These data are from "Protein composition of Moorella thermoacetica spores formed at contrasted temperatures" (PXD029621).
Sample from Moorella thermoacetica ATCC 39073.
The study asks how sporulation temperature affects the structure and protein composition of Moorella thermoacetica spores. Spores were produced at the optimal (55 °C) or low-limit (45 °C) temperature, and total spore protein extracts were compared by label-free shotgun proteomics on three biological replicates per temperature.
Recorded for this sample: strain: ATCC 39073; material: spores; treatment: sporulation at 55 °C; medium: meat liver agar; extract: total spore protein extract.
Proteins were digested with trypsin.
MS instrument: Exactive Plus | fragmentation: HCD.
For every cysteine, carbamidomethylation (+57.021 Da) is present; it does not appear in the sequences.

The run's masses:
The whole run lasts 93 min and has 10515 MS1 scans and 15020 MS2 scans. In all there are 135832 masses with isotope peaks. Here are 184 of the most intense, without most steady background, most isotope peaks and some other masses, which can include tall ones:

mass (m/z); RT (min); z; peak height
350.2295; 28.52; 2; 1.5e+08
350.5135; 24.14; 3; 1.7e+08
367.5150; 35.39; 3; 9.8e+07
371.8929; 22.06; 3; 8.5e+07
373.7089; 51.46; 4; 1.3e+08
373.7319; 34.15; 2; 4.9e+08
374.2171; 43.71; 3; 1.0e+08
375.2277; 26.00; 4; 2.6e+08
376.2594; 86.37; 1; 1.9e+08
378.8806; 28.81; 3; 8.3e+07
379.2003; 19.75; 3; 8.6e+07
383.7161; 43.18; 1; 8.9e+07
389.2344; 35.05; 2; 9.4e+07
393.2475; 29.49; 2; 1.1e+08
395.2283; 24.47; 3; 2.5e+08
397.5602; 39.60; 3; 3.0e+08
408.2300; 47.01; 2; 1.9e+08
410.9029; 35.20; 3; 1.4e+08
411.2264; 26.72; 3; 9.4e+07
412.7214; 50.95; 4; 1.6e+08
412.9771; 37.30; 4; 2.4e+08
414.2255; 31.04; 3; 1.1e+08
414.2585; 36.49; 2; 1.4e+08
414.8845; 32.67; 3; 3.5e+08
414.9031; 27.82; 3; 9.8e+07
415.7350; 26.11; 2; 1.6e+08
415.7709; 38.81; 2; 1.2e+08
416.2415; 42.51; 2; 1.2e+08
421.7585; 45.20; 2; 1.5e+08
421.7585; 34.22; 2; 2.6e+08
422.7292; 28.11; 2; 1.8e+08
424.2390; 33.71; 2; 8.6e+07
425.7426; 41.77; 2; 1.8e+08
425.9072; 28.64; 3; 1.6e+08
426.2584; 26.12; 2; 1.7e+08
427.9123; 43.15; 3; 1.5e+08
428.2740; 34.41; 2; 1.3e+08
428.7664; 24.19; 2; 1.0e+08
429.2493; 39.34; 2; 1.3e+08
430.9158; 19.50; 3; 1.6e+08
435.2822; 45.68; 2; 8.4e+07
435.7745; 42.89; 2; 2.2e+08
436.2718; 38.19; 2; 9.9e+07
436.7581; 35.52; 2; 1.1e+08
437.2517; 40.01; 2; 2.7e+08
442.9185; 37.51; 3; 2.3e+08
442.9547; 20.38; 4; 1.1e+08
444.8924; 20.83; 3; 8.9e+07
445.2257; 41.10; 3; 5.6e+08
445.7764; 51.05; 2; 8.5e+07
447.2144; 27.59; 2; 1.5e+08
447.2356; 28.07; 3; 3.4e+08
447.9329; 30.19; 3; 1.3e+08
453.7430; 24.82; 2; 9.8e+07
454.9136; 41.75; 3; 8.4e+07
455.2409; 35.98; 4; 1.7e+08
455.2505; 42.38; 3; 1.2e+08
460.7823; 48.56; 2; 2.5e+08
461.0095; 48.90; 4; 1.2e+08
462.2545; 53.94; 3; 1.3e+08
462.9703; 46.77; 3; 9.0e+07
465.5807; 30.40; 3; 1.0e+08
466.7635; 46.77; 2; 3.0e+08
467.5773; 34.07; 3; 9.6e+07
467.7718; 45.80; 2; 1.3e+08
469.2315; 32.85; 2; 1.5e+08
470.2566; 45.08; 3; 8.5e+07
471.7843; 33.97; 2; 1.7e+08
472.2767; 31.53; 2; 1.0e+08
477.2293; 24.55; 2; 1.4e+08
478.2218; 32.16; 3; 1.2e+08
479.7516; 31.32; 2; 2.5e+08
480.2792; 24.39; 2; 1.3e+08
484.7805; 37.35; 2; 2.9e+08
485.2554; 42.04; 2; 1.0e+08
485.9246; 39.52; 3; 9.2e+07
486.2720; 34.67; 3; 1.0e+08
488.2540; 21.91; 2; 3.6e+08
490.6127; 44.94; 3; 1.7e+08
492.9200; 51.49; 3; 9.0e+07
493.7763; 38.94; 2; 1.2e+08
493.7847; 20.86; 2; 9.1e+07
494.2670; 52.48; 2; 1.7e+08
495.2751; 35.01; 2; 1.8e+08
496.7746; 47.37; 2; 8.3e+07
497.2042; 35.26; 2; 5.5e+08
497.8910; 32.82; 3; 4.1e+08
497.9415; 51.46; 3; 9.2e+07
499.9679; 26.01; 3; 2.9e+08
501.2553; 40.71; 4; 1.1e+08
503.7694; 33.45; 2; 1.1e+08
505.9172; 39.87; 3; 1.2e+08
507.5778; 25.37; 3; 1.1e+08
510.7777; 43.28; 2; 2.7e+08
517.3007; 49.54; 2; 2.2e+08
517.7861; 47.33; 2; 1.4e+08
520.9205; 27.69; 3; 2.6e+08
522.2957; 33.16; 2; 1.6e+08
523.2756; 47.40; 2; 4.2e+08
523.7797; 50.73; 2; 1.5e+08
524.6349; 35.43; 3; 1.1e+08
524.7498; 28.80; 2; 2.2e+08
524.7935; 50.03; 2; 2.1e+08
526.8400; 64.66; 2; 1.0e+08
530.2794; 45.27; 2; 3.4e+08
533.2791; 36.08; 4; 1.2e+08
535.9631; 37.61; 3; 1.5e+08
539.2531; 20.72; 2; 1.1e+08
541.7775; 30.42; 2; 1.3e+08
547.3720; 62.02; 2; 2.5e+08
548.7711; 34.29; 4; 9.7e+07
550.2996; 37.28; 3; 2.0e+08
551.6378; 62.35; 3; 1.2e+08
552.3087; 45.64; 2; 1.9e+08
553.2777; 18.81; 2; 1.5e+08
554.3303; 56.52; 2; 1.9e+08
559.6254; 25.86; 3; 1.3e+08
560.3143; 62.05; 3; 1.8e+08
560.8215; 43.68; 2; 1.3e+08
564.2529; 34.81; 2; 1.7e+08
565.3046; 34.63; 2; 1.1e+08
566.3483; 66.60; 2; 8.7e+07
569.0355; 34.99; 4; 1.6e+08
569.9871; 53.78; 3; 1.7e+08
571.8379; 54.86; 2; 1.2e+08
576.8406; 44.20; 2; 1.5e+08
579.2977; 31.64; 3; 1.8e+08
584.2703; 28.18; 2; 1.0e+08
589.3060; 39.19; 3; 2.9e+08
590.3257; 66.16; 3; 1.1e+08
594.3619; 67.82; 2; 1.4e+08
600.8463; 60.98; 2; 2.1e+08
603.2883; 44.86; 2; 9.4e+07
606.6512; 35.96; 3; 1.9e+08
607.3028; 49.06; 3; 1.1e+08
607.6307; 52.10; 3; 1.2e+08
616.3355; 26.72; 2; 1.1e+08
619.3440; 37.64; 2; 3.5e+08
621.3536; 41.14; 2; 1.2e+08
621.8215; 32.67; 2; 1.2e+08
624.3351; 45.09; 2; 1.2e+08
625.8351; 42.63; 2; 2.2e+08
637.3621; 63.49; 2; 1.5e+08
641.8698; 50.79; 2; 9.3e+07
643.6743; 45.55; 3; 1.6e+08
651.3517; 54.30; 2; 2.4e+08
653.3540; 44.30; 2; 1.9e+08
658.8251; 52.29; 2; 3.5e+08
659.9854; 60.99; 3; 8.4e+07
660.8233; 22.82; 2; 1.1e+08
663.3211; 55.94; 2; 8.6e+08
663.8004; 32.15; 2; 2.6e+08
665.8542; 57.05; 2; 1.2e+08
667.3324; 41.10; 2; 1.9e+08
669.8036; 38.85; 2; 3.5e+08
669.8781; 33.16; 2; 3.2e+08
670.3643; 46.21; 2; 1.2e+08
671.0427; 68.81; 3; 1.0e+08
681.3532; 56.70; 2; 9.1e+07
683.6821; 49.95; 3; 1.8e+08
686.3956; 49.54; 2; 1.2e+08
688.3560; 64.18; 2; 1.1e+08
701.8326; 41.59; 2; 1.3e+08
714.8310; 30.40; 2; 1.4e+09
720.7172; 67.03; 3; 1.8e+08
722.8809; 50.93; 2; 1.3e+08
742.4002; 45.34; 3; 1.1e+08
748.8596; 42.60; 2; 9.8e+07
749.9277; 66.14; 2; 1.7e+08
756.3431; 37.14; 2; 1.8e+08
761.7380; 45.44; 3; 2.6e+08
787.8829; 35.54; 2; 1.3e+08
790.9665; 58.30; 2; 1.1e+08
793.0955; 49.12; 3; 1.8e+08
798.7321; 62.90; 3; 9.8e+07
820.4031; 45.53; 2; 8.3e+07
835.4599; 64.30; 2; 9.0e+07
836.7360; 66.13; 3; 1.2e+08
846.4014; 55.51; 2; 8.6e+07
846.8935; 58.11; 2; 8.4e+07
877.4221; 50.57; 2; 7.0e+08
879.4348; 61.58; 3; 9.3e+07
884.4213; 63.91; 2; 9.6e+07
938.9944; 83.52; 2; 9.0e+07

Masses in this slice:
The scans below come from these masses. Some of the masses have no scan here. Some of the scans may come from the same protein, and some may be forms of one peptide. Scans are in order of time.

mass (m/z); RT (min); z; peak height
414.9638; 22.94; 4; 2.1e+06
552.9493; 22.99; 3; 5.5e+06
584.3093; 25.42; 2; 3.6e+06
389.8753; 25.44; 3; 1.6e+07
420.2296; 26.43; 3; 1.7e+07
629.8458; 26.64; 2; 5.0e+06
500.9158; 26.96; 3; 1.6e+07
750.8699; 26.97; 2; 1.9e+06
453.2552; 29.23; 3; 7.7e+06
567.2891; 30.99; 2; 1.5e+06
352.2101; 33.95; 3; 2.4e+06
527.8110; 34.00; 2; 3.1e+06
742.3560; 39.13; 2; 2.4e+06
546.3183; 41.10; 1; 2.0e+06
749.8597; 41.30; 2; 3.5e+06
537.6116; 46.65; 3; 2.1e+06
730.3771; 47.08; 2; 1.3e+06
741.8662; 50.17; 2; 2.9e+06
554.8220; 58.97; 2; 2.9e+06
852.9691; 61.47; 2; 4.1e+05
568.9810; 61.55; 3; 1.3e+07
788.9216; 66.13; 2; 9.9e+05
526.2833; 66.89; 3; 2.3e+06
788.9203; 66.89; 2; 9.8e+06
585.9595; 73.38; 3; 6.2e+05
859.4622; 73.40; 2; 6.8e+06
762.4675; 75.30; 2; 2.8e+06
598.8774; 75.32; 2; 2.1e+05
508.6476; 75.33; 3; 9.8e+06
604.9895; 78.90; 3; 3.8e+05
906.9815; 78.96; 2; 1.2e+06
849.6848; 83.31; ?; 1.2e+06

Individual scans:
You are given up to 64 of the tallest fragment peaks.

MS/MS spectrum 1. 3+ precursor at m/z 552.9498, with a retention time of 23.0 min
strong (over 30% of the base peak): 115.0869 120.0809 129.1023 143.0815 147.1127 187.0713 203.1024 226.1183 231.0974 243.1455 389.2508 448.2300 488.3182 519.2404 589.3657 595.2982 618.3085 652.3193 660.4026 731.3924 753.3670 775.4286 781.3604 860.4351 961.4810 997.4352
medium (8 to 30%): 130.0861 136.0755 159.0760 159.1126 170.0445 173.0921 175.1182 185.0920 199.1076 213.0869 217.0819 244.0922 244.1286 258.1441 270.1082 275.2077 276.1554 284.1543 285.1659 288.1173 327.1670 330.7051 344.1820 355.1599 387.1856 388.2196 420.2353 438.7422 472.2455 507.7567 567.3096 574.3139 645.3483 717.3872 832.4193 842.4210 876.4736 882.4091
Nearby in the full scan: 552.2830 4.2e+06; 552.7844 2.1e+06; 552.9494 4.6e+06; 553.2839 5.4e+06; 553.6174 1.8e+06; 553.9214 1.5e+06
What each peak is: b6 781.3604, b5 652.3193, y1-H2O 129.1023, b3 448.2300, immonium F 120.0809, b4 595.2982, internal ET 231.0974, y5 589.3657, y6 660.4026, y7 775.4286, internal ET-CO 203.1024, b8 997.4352, internal GE 187.0713, y3 389.2508, internal NK 243.1455, y4 488.3182, a6 753.3670, y1 147.1127, internal TD 217.0819, b2 285.1659, internal GE-CO 159.0760, internal ET-H2O 213.0869, y8 876.4736, immonium Y 136.0755, a3 420.2353, y6 2+ 330.7051, y1-NH3 130.0861, internal DATV 387.1856, y2 275.2077, internal GET-H2O 270.1082, internal AT 173.0921, y8 2+ 438.7422, internal GET 288.1173, b7 882.4091, y7 2+ 388.2196
Ranked matches:
  RQYFGETDATVNKK: 0.99

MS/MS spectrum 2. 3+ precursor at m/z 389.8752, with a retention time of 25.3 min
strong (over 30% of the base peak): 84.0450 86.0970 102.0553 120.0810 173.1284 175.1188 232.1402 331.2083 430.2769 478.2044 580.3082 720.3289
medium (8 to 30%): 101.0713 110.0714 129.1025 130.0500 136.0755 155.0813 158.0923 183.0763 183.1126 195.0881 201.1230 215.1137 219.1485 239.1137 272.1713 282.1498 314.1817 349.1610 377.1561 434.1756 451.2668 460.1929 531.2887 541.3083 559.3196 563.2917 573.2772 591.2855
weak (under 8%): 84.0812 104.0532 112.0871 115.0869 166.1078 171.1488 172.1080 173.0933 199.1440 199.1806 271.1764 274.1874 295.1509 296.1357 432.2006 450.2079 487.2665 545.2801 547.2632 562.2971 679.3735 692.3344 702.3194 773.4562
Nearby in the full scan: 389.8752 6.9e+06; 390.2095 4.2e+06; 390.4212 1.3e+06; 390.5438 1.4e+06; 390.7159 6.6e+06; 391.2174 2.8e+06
What each peak is: y3 331.2083, immonium L/I 86.0970, y2 232.1402, y1 175.1188, a1 102.0553, y4 430.2769, b5-H2O 478.2044, b7-H2O 720.3289, immonium E-H2O 84.0450, b6-H2O 591.2855, b4-H2O 377.1561, y2-NH3 215.1137, y5 559.3196, y1-NH3 158.0923, immonium H 110.0714, internal HT 239.1137, y5-H2O 541.3083, internal GH 195.0881, y3-NH3 314.1817, b2-H2O 183.0763, internal VV-CO 171.1488, immonium R-NH3 112.0871, a2 173.0933, y3 2+ 166.1078, y7 773.4562, internal GHT 296.1357, internal VV 199.1440
Ranked matches:
  EAGHTLEVVGR: 0.99

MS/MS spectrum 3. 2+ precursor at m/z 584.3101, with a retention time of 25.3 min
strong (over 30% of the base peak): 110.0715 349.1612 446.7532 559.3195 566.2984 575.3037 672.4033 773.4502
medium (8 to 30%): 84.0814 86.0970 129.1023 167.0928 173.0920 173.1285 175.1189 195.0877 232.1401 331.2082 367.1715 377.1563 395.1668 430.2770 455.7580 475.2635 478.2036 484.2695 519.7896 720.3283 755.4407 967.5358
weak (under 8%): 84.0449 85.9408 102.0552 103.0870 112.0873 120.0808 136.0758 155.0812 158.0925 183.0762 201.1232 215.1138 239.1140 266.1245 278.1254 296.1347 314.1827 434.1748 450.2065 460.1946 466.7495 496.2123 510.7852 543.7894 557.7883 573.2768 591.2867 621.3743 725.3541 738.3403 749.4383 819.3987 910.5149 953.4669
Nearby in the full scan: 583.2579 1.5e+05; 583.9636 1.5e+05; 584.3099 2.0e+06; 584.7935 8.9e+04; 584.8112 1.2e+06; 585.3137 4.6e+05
Same neutral mass as scan 2, in a different charge state and at about the same time. Recurring here: that scan's y1, y2, y3, y4, y5 and y7.
What each peak is: y7 773.4502, immonium H 110.0715, prec-H2O 2+ 575.3037, y6 672.4033, y5 559.3195, y8-H2O 2+ 446.7532, y1 175.1189, y9-H2O 2+ 475.2635, y4 430.2770, b4-H2O 377.1563, y8 2+ 455.7580, internal GH 195.0877, y2 232.1401, internal GH-CO 167.0928, a4 367.1715, immonium L/I 86.0970, b5-H2O 478.2036, y3 331.2082, b4 395.1668, a2 173.0920, y9 2+ 484.2695, y9 967.5358, y10 2+ 519.7896, y7-H2O 755.4407, b7-H2O 720.3283, y2-NH3 215.1138, y1-NH3 158.0925, b2-H2O 183.0762, y10-H2O 2+ 510.7852, internal HT 239.1140, b5 496.2123, a1 102.0552, immonium R-NH3 112.0873, y3-NH3 314.1827, b6-H2O 591.2867, internal GHT 296.1347, immonium E-H2O 84.0449, internal AGH 266.1245, b8-H2O 819.3987, b7 738.3403, y8 910.5149, internal GHT-H2O 278.1254
Ranked matches:
  EAGHTLEVVGR: 0.99

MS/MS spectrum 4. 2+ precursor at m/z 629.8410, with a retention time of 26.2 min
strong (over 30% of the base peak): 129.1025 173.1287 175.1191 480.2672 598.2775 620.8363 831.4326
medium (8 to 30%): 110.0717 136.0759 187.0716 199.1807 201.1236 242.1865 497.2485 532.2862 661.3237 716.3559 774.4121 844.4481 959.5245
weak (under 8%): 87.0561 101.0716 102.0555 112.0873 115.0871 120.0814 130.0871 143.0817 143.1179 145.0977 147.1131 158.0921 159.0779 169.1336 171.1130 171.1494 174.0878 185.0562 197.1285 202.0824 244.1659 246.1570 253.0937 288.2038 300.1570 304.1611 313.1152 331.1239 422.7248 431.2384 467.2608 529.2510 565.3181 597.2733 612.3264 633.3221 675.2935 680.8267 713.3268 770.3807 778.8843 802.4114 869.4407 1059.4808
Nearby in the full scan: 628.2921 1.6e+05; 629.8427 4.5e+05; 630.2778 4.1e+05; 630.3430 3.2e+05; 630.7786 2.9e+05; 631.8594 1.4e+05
What each peak is: y8 831.4326, prec-H2O 2+ 620.8363, y1 175.1191, y9 2+ 480.2672, y6 661.3237, y9 959.5245, y5 532.2862, y7 774.4121, b2 187.0716, a1 102.0555, y2 246.1570, y11 2+ 565.3181, immonium Q 101.0716, y4 431.2384, y1-NH3 158.0921, a2 159.0779, immonium R-NH3 112.0873, b3 300.1570, b5-H2O 467.2608
Ranked matches:
  EGLKGLETGQAR: 0.99

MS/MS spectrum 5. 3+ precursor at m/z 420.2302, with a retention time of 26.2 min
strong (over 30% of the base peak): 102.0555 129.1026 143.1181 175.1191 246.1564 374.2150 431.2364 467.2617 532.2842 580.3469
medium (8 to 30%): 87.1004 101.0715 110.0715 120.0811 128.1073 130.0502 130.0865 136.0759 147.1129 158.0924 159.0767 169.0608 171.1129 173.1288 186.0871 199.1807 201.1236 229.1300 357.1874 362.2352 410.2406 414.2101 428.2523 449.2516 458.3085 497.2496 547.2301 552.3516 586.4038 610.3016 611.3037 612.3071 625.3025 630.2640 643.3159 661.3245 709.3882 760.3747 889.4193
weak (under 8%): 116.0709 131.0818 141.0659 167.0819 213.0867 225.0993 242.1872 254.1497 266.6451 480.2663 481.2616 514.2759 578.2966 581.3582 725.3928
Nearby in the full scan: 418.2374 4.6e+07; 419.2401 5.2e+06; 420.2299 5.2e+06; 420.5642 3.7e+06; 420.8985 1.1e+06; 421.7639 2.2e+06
Same neutral mass as scan 4, in a different charge state and at about the same time. The peaks in common include scan 4's y1, y2, y4, y5, y6 and y9 2+.
What each peak is: y4 431.2364, y5 532.2842, a1 102.0555, b5-H2O 467.2617, b6-H2O 580.3469, y1 175.1191, y2 246.1564, internal GL-CO 143.1181, y3 374.2150, y6-H2O 643.3159, internal GL 171.1129, y4-NH3 414.2101, y2-NH3 229.1300, immonium Q 101.0715, a2 159.0767, y3-NH3 357.1874, b7-H2O 709.3882, y1-NH3 158.0924, b4-H2O 410.2406, y6 661.3245, b2-H2O 169.0608, internal GQ 186.0871, b4 428.2523, y5-H2O 514.2759, y9 2+ 480.2663, y5 2+ 266.6451, internal LK 242.1872
Ranked matches:
  EGLKGLETGQAR: 0.99

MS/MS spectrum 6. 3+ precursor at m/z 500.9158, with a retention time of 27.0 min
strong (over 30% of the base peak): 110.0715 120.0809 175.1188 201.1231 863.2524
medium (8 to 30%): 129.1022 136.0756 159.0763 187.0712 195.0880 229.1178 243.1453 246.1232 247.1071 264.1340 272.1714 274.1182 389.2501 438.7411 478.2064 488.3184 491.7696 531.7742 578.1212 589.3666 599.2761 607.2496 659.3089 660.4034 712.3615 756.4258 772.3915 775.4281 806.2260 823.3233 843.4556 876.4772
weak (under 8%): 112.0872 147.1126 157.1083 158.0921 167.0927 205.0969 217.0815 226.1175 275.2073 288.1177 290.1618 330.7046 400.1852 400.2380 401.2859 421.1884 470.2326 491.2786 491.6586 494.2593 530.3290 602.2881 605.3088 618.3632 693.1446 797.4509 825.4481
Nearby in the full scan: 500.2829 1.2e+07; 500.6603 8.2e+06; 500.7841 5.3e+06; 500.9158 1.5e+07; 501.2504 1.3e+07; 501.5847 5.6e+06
Relative to scan 1, this peptide measures about 156.10 Da lighter. Shared peaks include scan 1's y3, y4, y5, y6, y6 2+, y7, y8 and y8 2+.
What each peak is: immonium F 120.0809, y5 589.3666, y6 660.4034, y1-H2O 129.1022, y10 2+ 531.7742, immonium Y 136.0756, y3 389.2501, y4 488.3184, y7 775.4281, b5-H2O 607.2496, y8 876.4772, b2-H2O 274.1182, b7-H2O 823.3233, a2 264.1340, b4-H2O 478.2064, y8 2+ 438.7411, y11 2+ 605.3088, y6 2+ 330.7046, y2 275.2073, y1 147.1126, y9-H2O 2+ 494.2593, internal GET 288.1177, b3-H2O 421.1884
Ranked matches:
  QYFGETDATVNKK: 0.99
Likely also present: RSPEELIR, 2+, precursor 500.28. Ions: y1 175.1188, y3 401.2859, b4 470.2326, y4 530.3290, b5 599.2761, b6 712.3615, y6 756.4258, b7 825.4481, y7 843.4556

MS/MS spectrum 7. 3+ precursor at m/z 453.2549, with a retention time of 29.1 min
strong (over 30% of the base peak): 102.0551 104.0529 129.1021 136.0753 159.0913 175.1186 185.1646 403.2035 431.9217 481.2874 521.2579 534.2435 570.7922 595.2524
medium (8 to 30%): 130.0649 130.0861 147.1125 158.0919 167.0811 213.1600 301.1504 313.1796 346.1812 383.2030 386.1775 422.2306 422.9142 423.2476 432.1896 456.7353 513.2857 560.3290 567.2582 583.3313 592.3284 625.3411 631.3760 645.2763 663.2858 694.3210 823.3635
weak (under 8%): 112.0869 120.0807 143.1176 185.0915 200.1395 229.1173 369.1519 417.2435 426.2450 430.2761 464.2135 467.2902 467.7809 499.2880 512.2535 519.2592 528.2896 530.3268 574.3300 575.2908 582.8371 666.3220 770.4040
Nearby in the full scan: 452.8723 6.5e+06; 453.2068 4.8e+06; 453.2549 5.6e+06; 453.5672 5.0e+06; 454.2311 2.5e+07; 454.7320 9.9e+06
What each peak is: immonium W 159.0913, immonium M 104.0529, y1-H2O 129.1021, prec-CH4SO 3+ 431.9217, b9 2+ 513.2857, y1-NH3 130.0861, y1 147.1125, y5 575.2908, immonium R-NH3 112.0869
Ranked matches:
  M[+15.9949]RRPIIAGNWK: 0.60
  another sequence or form: 0.40
Likely also present: KGDMYVEMGGNR, 3+, precursor 452.87. Ions: y1 175.1186, b3 301.1504, y3 346.1812, y4 403.2035, b4 432.1896, y5 534.2435, b5 595.2524, y6 663.2858, b6 694.3210, b7 823.3635

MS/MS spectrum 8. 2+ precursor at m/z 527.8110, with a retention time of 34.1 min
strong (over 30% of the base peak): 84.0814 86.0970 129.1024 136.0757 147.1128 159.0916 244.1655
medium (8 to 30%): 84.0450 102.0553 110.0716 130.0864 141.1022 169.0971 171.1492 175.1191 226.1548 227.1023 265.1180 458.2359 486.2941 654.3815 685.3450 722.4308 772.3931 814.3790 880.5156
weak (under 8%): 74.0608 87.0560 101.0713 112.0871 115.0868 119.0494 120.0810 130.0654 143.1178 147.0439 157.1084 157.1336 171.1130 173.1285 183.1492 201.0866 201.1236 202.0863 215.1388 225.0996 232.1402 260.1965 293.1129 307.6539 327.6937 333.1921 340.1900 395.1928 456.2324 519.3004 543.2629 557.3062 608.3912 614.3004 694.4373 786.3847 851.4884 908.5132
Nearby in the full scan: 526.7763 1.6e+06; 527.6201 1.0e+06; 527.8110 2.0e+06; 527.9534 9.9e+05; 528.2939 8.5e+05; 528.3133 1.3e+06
What each peak is: immonium L/I 86.0970, y1-H2O 129.1024, immonium W 159.0916, immonium K-NH3 84.0814, y1 147.1128, b7 722.4308, y1-NH3 130.0864, a8 880.5156, y2 333.1921, prec-NH3 2+ 519.3004, immonium R-NH3 112.0871, b6 608.3912, a7 694.4373, b8 908.5132, immonium N 87.0560
Ranked matches:
  RPIIAGNWK: 0.90

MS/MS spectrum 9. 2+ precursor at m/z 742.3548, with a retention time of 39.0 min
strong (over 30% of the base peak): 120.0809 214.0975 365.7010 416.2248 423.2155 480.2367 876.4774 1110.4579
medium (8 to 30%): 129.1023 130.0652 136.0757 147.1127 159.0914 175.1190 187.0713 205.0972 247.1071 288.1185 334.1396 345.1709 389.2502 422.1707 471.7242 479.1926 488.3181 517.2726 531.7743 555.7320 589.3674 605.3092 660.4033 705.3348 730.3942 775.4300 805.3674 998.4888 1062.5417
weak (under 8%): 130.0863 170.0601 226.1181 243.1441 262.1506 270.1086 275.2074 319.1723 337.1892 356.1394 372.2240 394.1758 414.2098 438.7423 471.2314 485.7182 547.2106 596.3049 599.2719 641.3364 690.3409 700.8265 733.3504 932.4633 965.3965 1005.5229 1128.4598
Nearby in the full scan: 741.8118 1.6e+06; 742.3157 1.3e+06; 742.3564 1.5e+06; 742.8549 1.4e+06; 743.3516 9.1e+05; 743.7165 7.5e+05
Compared with scan 6, the neutral mass is about 17.03 Da lighter. The peaks in common include that scan's y4, y5, y6, y7, y8, y8 2+, y10 2+ and y11 2+.
What each peak is: immonium F 120.0809, y8 876.4774, b3 422.1707, y10 1062.5417, y1-H2O 129.1023, y7 775.4300, y6 660.4033, y3 389.2502, internal FGE 334.1396, immonium Y 136.0757, b4 479.1926, y11 2+ 605.3092, y10 2+ 531.7743, y5 589.3674, y1 147.1127, a2 247.1071, internal GET 288.1185, y4 488.3181, y2 275.2074, y9 1005.5229, a3 394.1758, internal GET-H2O 270.1086, y1-NH3 130.0863, y8 2+ 438.7423, prec-H2O 2+ 733.3504, y11-H2O 2+ 596.3049, y3-NH3 372.2240
Ranked matches:
  [-17.0265]-QYFGETDATVNKK: 0.99

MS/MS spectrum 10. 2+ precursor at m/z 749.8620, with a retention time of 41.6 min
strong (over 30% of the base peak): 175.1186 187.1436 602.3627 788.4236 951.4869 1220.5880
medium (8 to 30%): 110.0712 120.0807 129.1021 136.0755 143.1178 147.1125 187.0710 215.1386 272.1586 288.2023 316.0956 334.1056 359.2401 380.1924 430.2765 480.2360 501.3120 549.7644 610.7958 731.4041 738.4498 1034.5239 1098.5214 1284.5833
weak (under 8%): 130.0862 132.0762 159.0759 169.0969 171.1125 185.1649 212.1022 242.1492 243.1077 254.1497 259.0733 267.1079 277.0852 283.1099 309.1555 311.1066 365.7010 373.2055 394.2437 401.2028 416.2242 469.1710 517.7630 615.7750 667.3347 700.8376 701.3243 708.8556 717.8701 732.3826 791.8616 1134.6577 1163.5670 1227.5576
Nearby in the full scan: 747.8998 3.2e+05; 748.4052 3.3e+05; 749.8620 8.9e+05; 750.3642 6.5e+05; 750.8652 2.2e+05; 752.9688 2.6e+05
What each peak is: a2 187.1436, y8 788.4236, y9 951.4869, y1 175.1186, y6 602.3627, y12-CH4SO 1220.5880, b2 215.1386, internal GEM[+15.9949] 334.1056, y12 1284.5833, y10 1098.5214, y7 731.4041, y10-CH4SO 1034.5239, y5 501.3120, y4 430.2765, immonium Y 136.0755, b3 272.1586, y3 359.2401, internal GE 187.0710, y2 288.2023, internal LG-CO 143.1178, internal GEM[+15.9949]-H2O 316.0956, y10 2+ 549.7644, b4 401.2028, internal M[+15.9949]Y-CO 283.1099, y10-CH4SO 2+ 517.7630, internal GE-CO 159.0759, internal LG 171.1125, b3-H2O 254.1497, internal EM[+15.9949] 277.0852, internal EM[+15.9949]-H2O 259.0733, y11-CH4SO 1163.5670, internal M[+15.9949]Y 311.1066, y11 1227.5576, a4 373.2055
Ranked matches:
  TLGEM[+15.9949]YGETAAAIR: 0.99

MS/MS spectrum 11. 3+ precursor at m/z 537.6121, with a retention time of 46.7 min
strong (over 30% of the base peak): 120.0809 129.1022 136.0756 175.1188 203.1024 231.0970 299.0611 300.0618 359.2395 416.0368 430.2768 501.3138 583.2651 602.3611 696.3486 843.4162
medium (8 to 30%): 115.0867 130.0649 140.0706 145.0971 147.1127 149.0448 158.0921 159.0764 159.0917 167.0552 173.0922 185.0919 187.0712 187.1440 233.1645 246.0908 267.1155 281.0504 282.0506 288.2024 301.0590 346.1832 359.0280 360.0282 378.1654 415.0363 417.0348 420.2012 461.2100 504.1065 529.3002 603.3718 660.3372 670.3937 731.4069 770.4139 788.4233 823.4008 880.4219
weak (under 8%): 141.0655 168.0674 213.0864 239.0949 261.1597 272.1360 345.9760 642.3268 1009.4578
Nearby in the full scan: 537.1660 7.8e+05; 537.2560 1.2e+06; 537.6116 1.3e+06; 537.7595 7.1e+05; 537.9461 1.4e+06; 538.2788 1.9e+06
Relative to scan 10, the neutral mass is about 112.11 Da heavier. The peaks in common include that scan's y1, y2, y3, y4, y5, y6, y7 and y8.
What each peak is: immonium Y 136.0756, y4 430.2768, y1 175.1188, y5 501.3138, y6 602.3611, y3 359.2395, y8 788.4233, b6 660.3372, y8-H2O 770.4139, b5 529.3002, y2 288.2024, b7 823.4008, b8 880.4219, y7 731.4069, y1-NH3 158.0921, b6-H2O 642.3268, b9 1009.4578
Ranked matches:
  KTLGEMYGETAAAIR: 0.99

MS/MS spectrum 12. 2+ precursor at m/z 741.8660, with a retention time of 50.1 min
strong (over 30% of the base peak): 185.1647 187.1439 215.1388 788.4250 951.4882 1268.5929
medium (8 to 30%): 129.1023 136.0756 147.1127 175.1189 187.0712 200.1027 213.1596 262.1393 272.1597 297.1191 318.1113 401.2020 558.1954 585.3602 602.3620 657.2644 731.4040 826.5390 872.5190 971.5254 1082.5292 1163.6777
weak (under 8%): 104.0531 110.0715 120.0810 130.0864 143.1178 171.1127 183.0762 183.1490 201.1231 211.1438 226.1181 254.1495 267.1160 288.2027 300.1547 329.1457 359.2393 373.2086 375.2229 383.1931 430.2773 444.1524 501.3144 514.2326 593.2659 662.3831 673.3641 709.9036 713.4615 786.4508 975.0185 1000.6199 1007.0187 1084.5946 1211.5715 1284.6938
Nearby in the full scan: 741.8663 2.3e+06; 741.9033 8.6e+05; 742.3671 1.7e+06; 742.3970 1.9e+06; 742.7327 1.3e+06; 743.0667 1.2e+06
Compared with scan 10, this peptide measures about 15.99 Da lighter. The peaks in common include scan 10's y2, y3, y4, y5, y6, y7, y8 and y9. Shifted by that mass: that scan's y10 to 1082.5292, y11 to 1211.5715, y12 to 1268.5929.
What each peak is: a2 187.1439, y8 788.4250, y9 951.4882, b2 215.1388, y12 1268.5929, y10 1082.5292, y1 175.1189, y6 602.3620, immonium Y 136.0756, b3 272.1597, internal GE 187.0712, b4 401.2020, internal GEM 318.1113, y7 731.4040, y5 501.3144, immonium M 104.0531, internal LGE 300.1547, b4-H2O 383.1931, y4 430.2773, y11 1211.5715, y3 359.2393, a4 373.2086, internal LG-CO 143.1178, b3-H2O 254.1495, internal LG 171.1127, y2 288.2027, b5-H2O 514.2326
Ranked matches:
  TLGEMYGETAAAIR: 0.99

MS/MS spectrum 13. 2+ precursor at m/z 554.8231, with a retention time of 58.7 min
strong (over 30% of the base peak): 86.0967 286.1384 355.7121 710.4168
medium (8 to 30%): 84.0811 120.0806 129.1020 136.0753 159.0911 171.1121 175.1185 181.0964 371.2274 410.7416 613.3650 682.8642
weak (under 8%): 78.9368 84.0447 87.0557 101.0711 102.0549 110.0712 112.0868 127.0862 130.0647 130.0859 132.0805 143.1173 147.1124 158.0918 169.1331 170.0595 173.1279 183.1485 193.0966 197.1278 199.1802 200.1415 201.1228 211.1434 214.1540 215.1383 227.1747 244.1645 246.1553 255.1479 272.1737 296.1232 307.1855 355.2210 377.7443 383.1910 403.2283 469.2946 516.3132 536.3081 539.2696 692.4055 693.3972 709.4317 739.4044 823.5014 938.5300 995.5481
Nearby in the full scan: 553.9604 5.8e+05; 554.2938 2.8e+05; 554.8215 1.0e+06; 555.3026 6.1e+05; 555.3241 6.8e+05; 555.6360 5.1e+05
What each peak is: immonium L/I 86.0967, y6 710.4168, y6 2+ 355.7121, y1 175.1185, y5 613.3650, b2 171.1121, immonium E-H2O 84.0447, y5 2+ 307.1855, internal PL-CO 183.1485, a2 143.1173, immonium E 102.0549, internal PL 211.1434, internal PLPID 536.3081, y6-H2O 692.4055, immonium R-NH3 112.0868, y8 938.5300, y6-NH3 693.3972, y3 403.2283, y1-NH3 158.0918
Ranked matches:
  GLVEPLPIDR: 0.95

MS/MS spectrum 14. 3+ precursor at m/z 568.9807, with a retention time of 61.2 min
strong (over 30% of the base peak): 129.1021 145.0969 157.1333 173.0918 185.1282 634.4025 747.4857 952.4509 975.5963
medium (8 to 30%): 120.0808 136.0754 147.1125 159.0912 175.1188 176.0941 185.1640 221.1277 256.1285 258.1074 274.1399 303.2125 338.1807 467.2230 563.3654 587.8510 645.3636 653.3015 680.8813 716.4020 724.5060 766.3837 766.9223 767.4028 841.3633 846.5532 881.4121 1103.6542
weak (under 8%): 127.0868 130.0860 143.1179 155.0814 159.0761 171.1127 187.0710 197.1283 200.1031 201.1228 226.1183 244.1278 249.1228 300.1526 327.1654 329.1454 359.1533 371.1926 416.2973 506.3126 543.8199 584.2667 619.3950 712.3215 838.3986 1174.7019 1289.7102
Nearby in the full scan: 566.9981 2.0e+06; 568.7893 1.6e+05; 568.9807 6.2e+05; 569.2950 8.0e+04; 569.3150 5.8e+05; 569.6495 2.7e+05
What each peak is: a2 145.0969, b2 173.0918, y6 747.4857, y5 634.4025, y1-H2O 129.1021, y8 975.5963, y7 846.5532, immonium F 120.0808, y4 563.3654, y12 2+ 680.8813, y9 1103.6542, y11 2+ 645.3636, y14 2+ 766.9223, internal QE 258.1074, b3-H2O 256.1285, b9-H2O 841.3633, y10 2+ 587.8510, y13 2+ 716.4020, y1 147.1125, y2 303.2125, b3 274.1399, b2-H2O 155.0814, y3 416.2973, internal AD 187.0710, internal AQE 329.1454, y11 1289.7102, internal ATA-H2O 226.1183, internal AD-CO 159.0761, b7-H2O 584.2667, internal AQ 200.1031, internal TAAD 359.1533, y10 1174.7019, b8-H2O 712.3215, y1-NH3 130.0860, b4-H2O 327.1654, internal ATA 244.1278, y9-NH3 2+ 543.8199
Ranked matches:
  TATAADAQEVIAFIRK: 0.99
Likely also present: ALADLWEYR, 2+, precursor 568.79. Ions: y1 175.1188, b2 185.1282, y2 338.1807, b4 371.1926, y3 467.2230, y4 653.3015, y5 766.3837, y6 881.4121, y7 952.4509

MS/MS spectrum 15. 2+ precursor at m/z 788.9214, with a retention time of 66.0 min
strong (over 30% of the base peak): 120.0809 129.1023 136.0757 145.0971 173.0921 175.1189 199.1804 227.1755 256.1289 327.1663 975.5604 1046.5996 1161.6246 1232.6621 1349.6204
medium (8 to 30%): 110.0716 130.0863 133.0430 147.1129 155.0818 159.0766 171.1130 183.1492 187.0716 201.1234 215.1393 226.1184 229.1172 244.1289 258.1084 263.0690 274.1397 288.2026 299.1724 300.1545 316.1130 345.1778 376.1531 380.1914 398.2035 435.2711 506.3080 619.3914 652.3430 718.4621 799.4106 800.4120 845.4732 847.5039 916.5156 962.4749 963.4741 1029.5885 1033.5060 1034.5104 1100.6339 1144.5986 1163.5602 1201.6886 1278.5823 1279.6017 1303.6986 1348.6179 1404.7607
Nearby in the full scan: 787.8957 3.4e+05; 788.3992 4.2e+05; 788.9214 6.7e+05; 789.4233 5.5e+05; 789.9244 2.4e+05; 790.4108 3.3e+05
Compared with scan 14, the neutral mass is about 128.09 Da lighter. The peaks in common include scan 14's b2 and b3. Shifted by that mass: scan 14's y2 to 175.1189 (y1 here), y3 to 288.2026 (y2 here), y4 to 435.2711 (y3 here), y5 to 506.3080 (y4 here), y6 to 619.3914 (y5 here).
What each peak is: y10 1161.6246, b2 173.0921, y11 1232.6621, y1 175.1189, y8 975.5604, b3-H2O 256.1289, y9 1046.5996, immonium F 120.0809, b4-H2O 327.1663, a2 145.0971, y7 847.5039, y4 506.3080, y6 718.4621, y5 619.3914, b3 274.1397, y12 1303.6986, internal ATA-H2O 226.1184, y2 288.2026, b5-H2O 398.2035, y3 435.2711, internal ATA 244.1289, internal EV-CO 201.1234, internal AD 187.0716, b4 345.1778, b2-H2O 155.0818, internal EV 229.1172, y10-NH3 1144.5986, internal QE 258.1084, internal AD-CO 159.0766
Ranked matches:
  TATAADAQEVIAFIR: 0.99
Likely also present: ILADEAYFTATFGR, 2+, precursor 787.89. Ions: b2 227.1755, y6 652.3430, y7 799.4106, y8 962.4749, y9 1033.5060, y12 1348.6179

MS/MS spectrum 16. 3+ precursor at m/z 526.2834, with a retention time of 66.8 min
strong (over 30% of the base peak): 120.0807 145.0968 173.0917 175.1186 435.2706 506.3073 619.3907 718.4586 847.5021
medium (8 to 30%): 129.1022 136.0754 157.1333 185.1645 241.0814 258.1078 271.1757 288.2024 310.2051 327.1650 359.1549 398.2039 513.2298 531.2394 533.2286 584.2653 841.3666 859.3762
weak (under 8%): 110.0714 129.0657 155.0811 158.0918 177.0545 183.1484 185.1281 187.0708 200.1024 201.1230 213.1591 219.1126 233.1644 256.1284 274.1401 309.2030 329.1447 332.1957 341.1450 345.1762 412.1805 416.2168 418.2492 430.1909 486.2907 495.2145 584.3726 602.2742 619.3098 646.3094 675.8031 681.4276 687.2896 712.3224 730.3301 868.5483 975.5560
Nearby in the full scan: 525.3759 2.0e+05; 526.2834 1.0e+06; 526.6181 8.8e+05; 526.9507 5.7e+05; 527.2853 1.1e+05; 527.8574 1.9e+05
The same neutral mass as scan 15, at another charge. Shared peaks include scan 15's y1, y2, y3, y4, y5, y6, y7 and y8.
What each peak is: y5 619.3907, y4 506.3073, immonium F 120.0807, a2 145.0968, y6 718.4586, b2 173.0917, y3 435.2706, y1 175.1186, y7 847.5021, b6 531.2394, internal IA-CO 157.1333, b6-H2O 513.2298, internal VI-CO 185.1645, internal QE 258.1078, b9 859.3762, b7-H2O 584.2653, b9-H2O 841.3666, y2-NH3 271.1757, b4-H2O 327.1650, b5-H2O 398.2039, y2 288.2024, internal TAAD 359.1549, internal AQ 200.1024, b8-H2O 712.3224, internal IA 185.1281, b3 274.1401, internal AD 187.0708, b3-H2O 256.1284, b8 730.3301, y8 975.5560, internal VI 213.1591, internal AQE 329.1447, b7 602.2742, internal IAF 332.1957, internal AF 219.1126, b2-H2O 155.0811, b4 345.1762, b5 416.2168, y1-NH3 158.0918
Ranked matches:
  TATAADAQEVIAFIR: 0.99

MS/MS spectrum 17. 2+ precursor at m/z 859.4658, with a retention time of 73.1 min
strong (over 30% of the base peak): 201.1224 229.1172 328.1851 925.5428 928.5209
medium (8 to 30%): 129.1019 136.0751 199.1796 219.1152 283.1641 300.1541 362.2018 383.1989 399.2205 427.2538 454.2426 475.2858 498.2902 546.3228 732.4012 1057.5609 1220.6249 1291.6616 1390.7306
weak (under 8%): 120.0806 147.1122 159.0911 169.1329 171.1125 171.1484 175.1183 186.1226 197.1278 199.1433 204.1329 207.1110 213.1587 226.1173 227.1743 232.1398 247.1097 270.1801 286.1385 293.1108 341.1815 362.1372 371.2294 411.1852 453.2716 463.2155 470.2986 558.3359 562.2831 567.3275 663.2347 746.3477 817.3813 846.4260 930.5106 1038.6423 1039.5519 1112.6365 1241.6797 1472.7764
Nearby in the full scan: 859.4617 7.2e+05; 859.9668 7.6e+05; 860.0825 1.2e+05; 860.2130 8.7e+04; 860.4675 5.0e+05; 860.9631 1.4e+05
What each peak is: b2 229.1172, b3 328.1851, y9 928.5209, a2 201.1224, y11 1220.6249, y12 1291.6616, y4 362.2018, b4 427.2538, y5 475.2858, y6 546.3228, y1-H2O 129.1019, y7 732.4012, y10 1057.5609, internal PVWA 454.2426, y13 1390.7306, immonium Y 136.0751, b5 498.2902, internal VV 199.1433, internal PVWAI 567.3275, internal PV-CO 169.1329, internal VV-CO 171.1484, internal VAYE 463.2155, y2-H2O 186.1226, internal LV 213.1587, internal PV 197.1278, y10-H2O 1039.5519, internal YE 293.1108, y14-NH3 1472.7764, y2 204.1329, internal VVA 270.1801, y1 147.1122, a5 470.2986, internal VA 171.1125, immonium W 159.0911
Ranked matches:
  DLVVAYEPVWAIGTGK: 0.99

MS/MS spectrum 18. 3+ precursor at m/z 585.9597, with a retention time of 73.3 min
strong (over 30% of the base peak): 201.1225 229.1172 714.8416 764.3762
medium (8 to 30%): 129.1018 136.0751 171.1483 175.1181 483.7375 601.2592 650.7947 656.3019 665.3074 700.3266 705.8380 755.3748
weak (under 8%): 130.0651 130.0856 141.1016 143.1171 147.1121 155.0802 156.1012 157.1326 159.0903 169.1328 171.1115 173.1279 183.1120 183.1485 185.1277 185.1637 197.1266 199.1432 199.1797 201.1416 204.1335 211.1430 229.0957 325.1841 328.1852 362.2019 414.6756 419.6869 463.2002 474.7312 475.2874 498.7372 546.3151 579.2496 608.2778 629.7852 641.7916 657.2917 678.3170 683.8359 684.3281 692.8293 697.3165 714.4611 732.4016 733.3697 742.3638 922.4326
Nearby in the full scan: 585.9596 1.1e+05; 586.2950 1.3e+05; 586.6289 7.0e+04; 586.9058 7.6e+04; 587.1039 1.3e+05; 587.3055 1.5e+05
Compared with scan 17, the neutral mass is about 37.94 Da heavier. The peaks in common include that scan's b2, b3, y1, y2, y4, y5 and y7.
What each peak is: a2 201.1225, b2 229.1172, y14 2+ 764.3762, y13 2+ 714.8416, y12 2+ 665.3074, immonium Y 136.0751, y1-H2O 129.1018, internal VV-CO 171.1483, y13-H2O 2+ 705.8380, y12-H2O 2+ 656.3019, y14-H2O 2+ 755.3748, b3 328.1852, y1-NH3 130.0856, y11 2+ 629.7852, y1 147.1121, y4 362.2019, internal AI-CO 157.1326, internal VA-CO 143.1171, internal PV 197.1266, internal PV-CO 169.1328, internal VA 171.1115, internal VV 199.1432, immonium W 159.0903, y2 204.1335, internal AI 185.1277, y7 732.4016, y5 475.2874
Ranked matches:
  DLVVAYEPVWAIGTGK + a calcium ion in place of two protons (+37.947 Da) (site open): 0.90

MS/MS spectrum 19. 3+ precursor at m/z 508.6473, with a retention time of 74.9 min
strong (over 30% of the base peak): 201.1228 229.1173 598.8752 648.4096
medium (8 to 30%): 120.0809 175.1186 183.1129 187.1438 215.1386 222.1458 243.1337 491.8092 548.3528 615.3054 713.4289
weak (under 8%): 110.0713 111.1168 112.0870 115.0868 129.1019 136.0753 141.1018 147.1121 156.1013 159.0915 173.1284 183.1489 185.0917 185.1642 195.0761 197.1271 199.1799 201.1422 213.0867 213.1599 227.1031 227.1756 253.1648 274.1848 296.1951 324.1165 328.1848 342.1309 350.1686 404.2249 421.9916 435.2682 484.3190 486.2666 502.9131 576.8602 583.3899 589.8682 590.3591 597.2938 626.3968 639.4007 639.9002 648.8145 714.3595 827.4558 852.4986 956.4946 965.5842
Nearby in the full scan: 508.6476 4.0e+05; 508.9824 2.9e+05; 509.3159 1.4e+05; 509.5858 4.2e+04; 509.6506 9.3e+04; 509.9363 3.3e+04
What each peak is: y11 2+ 598.8752, a2 201.1228, y12 2+ 648.4096, b2 229.1173, y10 2+ 548.3528, y7 713.4289, y1 175.1186, y9 2+ 491.8092, internal TL 215.1386, internal TL-CO 187.1438, y12-H2O 2+ isotope 639.9002, y12-H2O 2+ 639.4007, y4 404.2249, b3 328.1848, internal LL-CO 199.1799, y9-NH3 965.5842, y8-NH3 852.4986, y8 2+ 435.2682, internal LV-CO 185.1642, internal TLLR 484.3190, y11-NH3 2+ 590.3591, y5-NH3 486.2666, internal LV 213.1599, internal LL 227.1756, immonium R-NH3 112.0870, internal TL-H2O 197.1271, y11-H2O 2+ 589.8682
Ranked matches:
  DLVTLLRPLVGTAR: 0.99

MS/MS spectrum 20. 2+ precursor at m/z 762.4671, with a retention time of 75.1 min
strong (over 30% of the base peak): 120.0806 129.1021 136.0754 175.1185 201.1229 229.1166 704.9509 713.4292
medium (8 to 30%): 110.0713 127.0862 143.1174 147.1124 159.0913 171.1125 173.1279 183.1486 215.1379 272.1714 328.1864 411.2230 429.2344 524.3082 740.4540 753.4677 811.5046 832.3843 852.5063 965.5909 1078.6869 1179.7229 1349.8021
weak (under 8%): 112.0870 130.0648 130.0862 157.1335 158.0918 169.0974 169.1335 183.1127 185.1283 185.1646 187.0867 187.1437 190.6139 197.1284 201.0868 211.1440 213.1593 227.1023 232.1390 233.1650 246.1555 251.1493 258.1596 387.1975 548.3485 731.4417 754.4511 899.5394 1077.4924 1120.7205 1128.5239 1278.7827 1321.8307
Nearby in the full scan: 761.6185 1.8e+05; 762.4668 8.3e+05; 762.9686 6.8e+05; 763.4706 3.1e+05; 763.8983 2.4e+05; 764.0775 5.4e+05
The same neutral mass as scan 19, at another charge and at about the same time. Recurring here: that scan's b2, b3, y1, y7 and y10 2+.
What each peak is: y13 2+ 704.9509, y1 175.1185, y7 713.4292, b2 229.1166, a2 201.1229, y11-NH3 1179.7229, y9-NH3 965.5909, prec-H2O 2+ 753.4677, y8-NH3 852.5063, b4-H2O 411.2230, b4 429.2344, b13 1349.8021, b7 811.5046, b3 328.1864, y10-NH3 1078.6869, internal TL 215.1379, b5-H2O 524.3082, internal PL-CO 183.1486, b12 1278.7827, internal LV-CO 185.1646, y1-NH3 158.0918, b10 1120.7205, y2 246.1555, internal TL-H2O 197.1284, internal LV 213.1593, internal PL 211.1440, y4-NH3 387.1975, immonium R-NH3 112.0870, y10 2+ 548.3485, internal TL-CO 187.1437
Ranked matches:
  DLVTLLRPLVGTAR: 0.99

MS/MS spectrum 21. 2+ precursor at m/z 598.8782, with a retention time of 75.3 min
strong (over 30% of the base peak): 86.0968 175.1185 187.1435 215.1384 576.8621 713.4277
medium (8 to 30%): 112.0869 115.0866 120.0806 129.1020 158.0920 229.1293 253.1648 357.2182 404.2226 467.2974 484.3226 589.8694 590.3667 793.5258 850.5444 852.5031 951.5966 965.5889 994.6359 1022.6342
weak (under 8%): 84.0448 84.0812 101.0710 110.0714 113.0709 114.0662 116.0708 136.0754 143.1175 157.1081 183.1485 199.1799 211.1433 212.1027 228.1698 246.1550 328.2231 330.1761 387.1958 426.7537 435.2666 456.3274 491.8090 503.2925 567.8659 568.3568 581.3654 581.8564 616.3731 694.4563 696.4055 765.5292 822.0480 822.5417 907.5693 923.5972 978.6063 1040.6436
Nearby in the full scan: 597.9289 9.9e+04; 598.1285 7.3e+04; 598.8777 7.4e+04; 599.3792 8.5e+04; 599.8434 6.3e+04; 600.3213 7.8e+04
Against scan 20, the neutral mass is about 327.18 Da lighter. The two peak together, so the shorter may have broken off the longer in the ion source. Recurring here: scan 20's y1, y2 and y7. Moved by the same mass: that scan's b7 to 484.3226 (b4 here), b10 to 793.5258 (b7 here), b12 to 951.5966 (b9 here), b13 to 1022.6342 (b10 here).
What each peak is: y7 713.4277, y1 175.1185, a2 187.1435, b2 215.1384, immonium L/I 86.0968, b4 484.3226, y9-NH3 965.5889, prec-NH3 2+ 590.3667, y8-NH3 852.5031, a10 994.6359, y1-NH3 158.0920, prec-H2O 2+ 589.8694, b10 1022.6342, immonium R-NH3 112.0869, y2-NH3 229.1293, b7 793.5258, b4-NH3 467.2974, y4 404.2226, b9 951.5966, y7 2+ 357.2182, b8 850.5444, internal PL 211.1433, y4-NH3 387.1958, y5 503.2925, internal PL-CO 183.1485, y9 2+ 491.8090, y8-NH3 2+ 426.7537, y1-H2O 157.1081, a9 923.5972, y7-NH3 696.4055, a7 765.5292, y8 2+ 435.2666, b6 694.4563, b3 328.2231, y2 246.1550, a4 456.3274, y3-NH3 330.1761, y6 616.3731
Ranked matches:
  TLLRPLVGTAR: 0.99

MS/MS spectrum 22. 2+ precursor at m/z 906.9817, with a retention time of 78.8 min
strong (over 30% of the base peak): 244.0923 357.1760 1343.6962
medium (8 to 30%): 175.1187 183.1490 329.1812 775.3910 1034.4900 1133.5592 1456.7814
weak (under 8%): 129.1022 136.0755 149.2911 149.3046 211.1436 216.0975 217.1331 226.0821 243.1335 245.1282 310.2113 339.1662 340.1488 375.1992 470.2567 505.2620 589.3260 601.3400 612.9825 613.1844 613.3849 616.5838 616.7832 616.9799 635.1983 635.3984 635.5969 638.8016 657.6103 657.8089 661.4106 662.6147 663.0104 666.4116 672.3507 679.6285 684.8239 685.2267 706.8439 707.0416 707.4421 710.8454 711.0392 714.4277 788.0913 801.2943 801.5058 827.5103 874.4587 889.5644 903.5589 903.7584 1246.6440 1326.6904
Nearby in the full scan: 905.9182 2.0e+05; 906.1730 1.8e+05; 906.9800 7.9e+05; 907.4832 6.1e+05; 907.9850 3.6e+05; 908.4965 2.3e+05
What each peak is: y12 1343.6962, b3 357.1760, b2 244.0923, y9 1034.4900, y10 1133.5592, y1 175.1187, y7 775.3910, a3 329.1812, internal LP-CO 183.1490, y13 1456.7814, y12 2+ 672.3507, internal LP 211.1436, b4 470.2567, a2 216.0975, y8 874.4587, b3-H2O 339.1662, b2-H2O 226.0821, internal PIV 310.2113, internal EL 243.1335, y5 589.3260, b3-NH3 340.1488, y11 1246.6440, y3 375.1992
Ranked matches:
  NELLPIVCVGETLAER: 0.99

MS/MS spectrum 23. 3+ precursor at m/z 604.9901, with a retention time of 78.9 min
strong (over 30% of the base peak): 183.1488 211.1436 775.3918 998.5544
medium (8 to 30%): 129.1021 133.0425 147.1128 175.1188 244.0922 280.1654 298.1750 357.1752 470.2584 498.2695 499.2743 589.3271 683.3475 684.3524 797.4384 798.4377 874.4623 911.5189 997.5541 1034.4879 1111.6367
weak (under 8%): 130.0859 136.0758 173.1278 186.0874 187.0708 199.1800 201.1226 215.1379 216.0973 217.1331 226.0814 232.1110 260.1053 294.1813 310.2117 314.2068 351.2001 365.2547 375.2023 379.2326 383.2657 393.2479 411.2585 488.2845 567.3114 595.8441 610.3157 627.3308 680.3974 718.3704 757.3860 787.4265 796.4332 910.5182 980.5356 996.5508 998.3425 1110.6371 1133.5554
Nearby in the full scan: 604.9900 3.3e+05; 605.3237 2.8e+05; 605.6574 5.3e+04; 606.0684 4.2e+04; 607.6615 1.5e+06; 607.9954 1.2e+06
The same neutral mass as scan 22, in a different charge state and at about the same time. The peaks in common include that scan's b4, y1, y3, y5, y7, y8, y9 and y10.
What each peak is: y7 775.3918, b3 357.1752, b2 244.0922, b4 470.2584, y8 874.4623, y1 175.1188, y5 589.3271, immonium C(cam) 133.0425, y9 1034.4879, y6 718.3704, y3 375.2023, y4 488.2845, a2 216.0973, y10 1133.5554, internal PIV 310.2117, y7-H2O 757.3860, b6 680.3974, b5 567.3114, b2-H2O 226.0814
Ranked matches:
  NELLPIVCVGETLAER: 0.99

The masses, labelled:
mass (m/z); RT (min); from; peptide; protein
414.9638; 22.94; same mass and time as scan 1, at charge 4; RQYFGETDATVNKK; tpiA
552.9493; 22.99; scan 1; RQYFGETDATVNKK; tpiA
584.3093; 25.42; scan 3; EAGHTLEVVGR; tpiA
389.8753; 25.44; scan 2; EAGHTLEVVGR; tpiA
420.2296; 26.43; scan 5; EGLKGLETGQAR; tpiA
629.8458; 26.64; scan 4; EGLKGLETGQAR; tpiA
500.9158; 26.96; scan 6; QYFGETDATVNKK; tpiA
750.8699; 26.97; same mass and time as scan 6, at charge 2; QYFGETDATVNKK; tpiA
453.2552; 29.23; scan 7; M[+15.9949]RRPIIAGNWK (uncertain); tpiA, if the peptide is right
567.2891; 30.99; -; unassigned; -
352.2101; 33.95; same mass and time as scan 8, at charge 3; RPIIAGNWK; tpiA
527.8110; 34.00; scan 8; RPIIAGNWK; tpiA
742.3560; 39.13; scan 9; [-17.0265]-QYFGETDATVNKK; tpiA
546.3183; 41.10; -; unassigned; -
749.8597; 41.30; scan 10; TLGEM[+15.9949]YGETAAAIR; tpiA
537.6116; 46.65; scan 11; KTLGEMYGETAAAIR; tpiA
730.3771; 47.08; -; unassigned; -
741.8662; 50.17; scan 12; TLGEMYGETAAAIR; tpiA
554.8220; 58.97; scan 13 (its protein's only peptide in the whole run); GLVEPLPIDR; SLH domain-containing protein (Q2RKH3) (rests on one peptide)
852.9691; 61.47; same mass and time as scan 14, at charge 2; TATAADAQEVIAFIRK; tpiA
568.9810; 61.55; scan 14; TATAADAQEVIAFIRK; tpiA
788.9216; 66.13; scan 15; TATAADAQEVIAFIR; tpiA
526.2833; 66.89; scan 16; TATAADAQEVIAFIR; tpiA
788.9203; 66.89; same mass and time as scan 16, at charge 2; TATAADAQEVIAFIR; tpiA
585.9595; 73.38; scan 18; DLVVAYEPVWAIGTGK and a calcium ion in place of two protons (+37.947 Da), position not fixed by the fragments; tpiA
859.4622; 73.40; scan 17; DLVVAYEPVWAIGTGK; tpiA
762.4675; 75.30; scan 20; DLVTLLRPLVGTAR; tpiA
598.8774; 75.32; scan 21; TLLRPLVGTAR; tpiA
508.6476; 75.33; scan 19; DLVTLLRPLVGTAR; tpiA
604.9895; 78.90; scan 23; NELLPIVCVGETLAER; tpiA
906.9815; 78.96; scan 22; NELLPIVCVGETLAER; tpiA
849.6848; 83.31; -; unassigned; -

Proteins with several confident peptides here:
- Scans 1, 2, 3, 4, 5, 6, 8, 9, 10, 11, 12, 14, 15, 16, 17, 18, 19, 20, 21, 22 and 23: 13 peptides of Triosephosphate isomerase (tpiA, Q2RLU0). These scans cover residues 3-11, 21-34, 98-111, 118-144 and 148-205 of its 249 residues. Scan 7 may belong here too.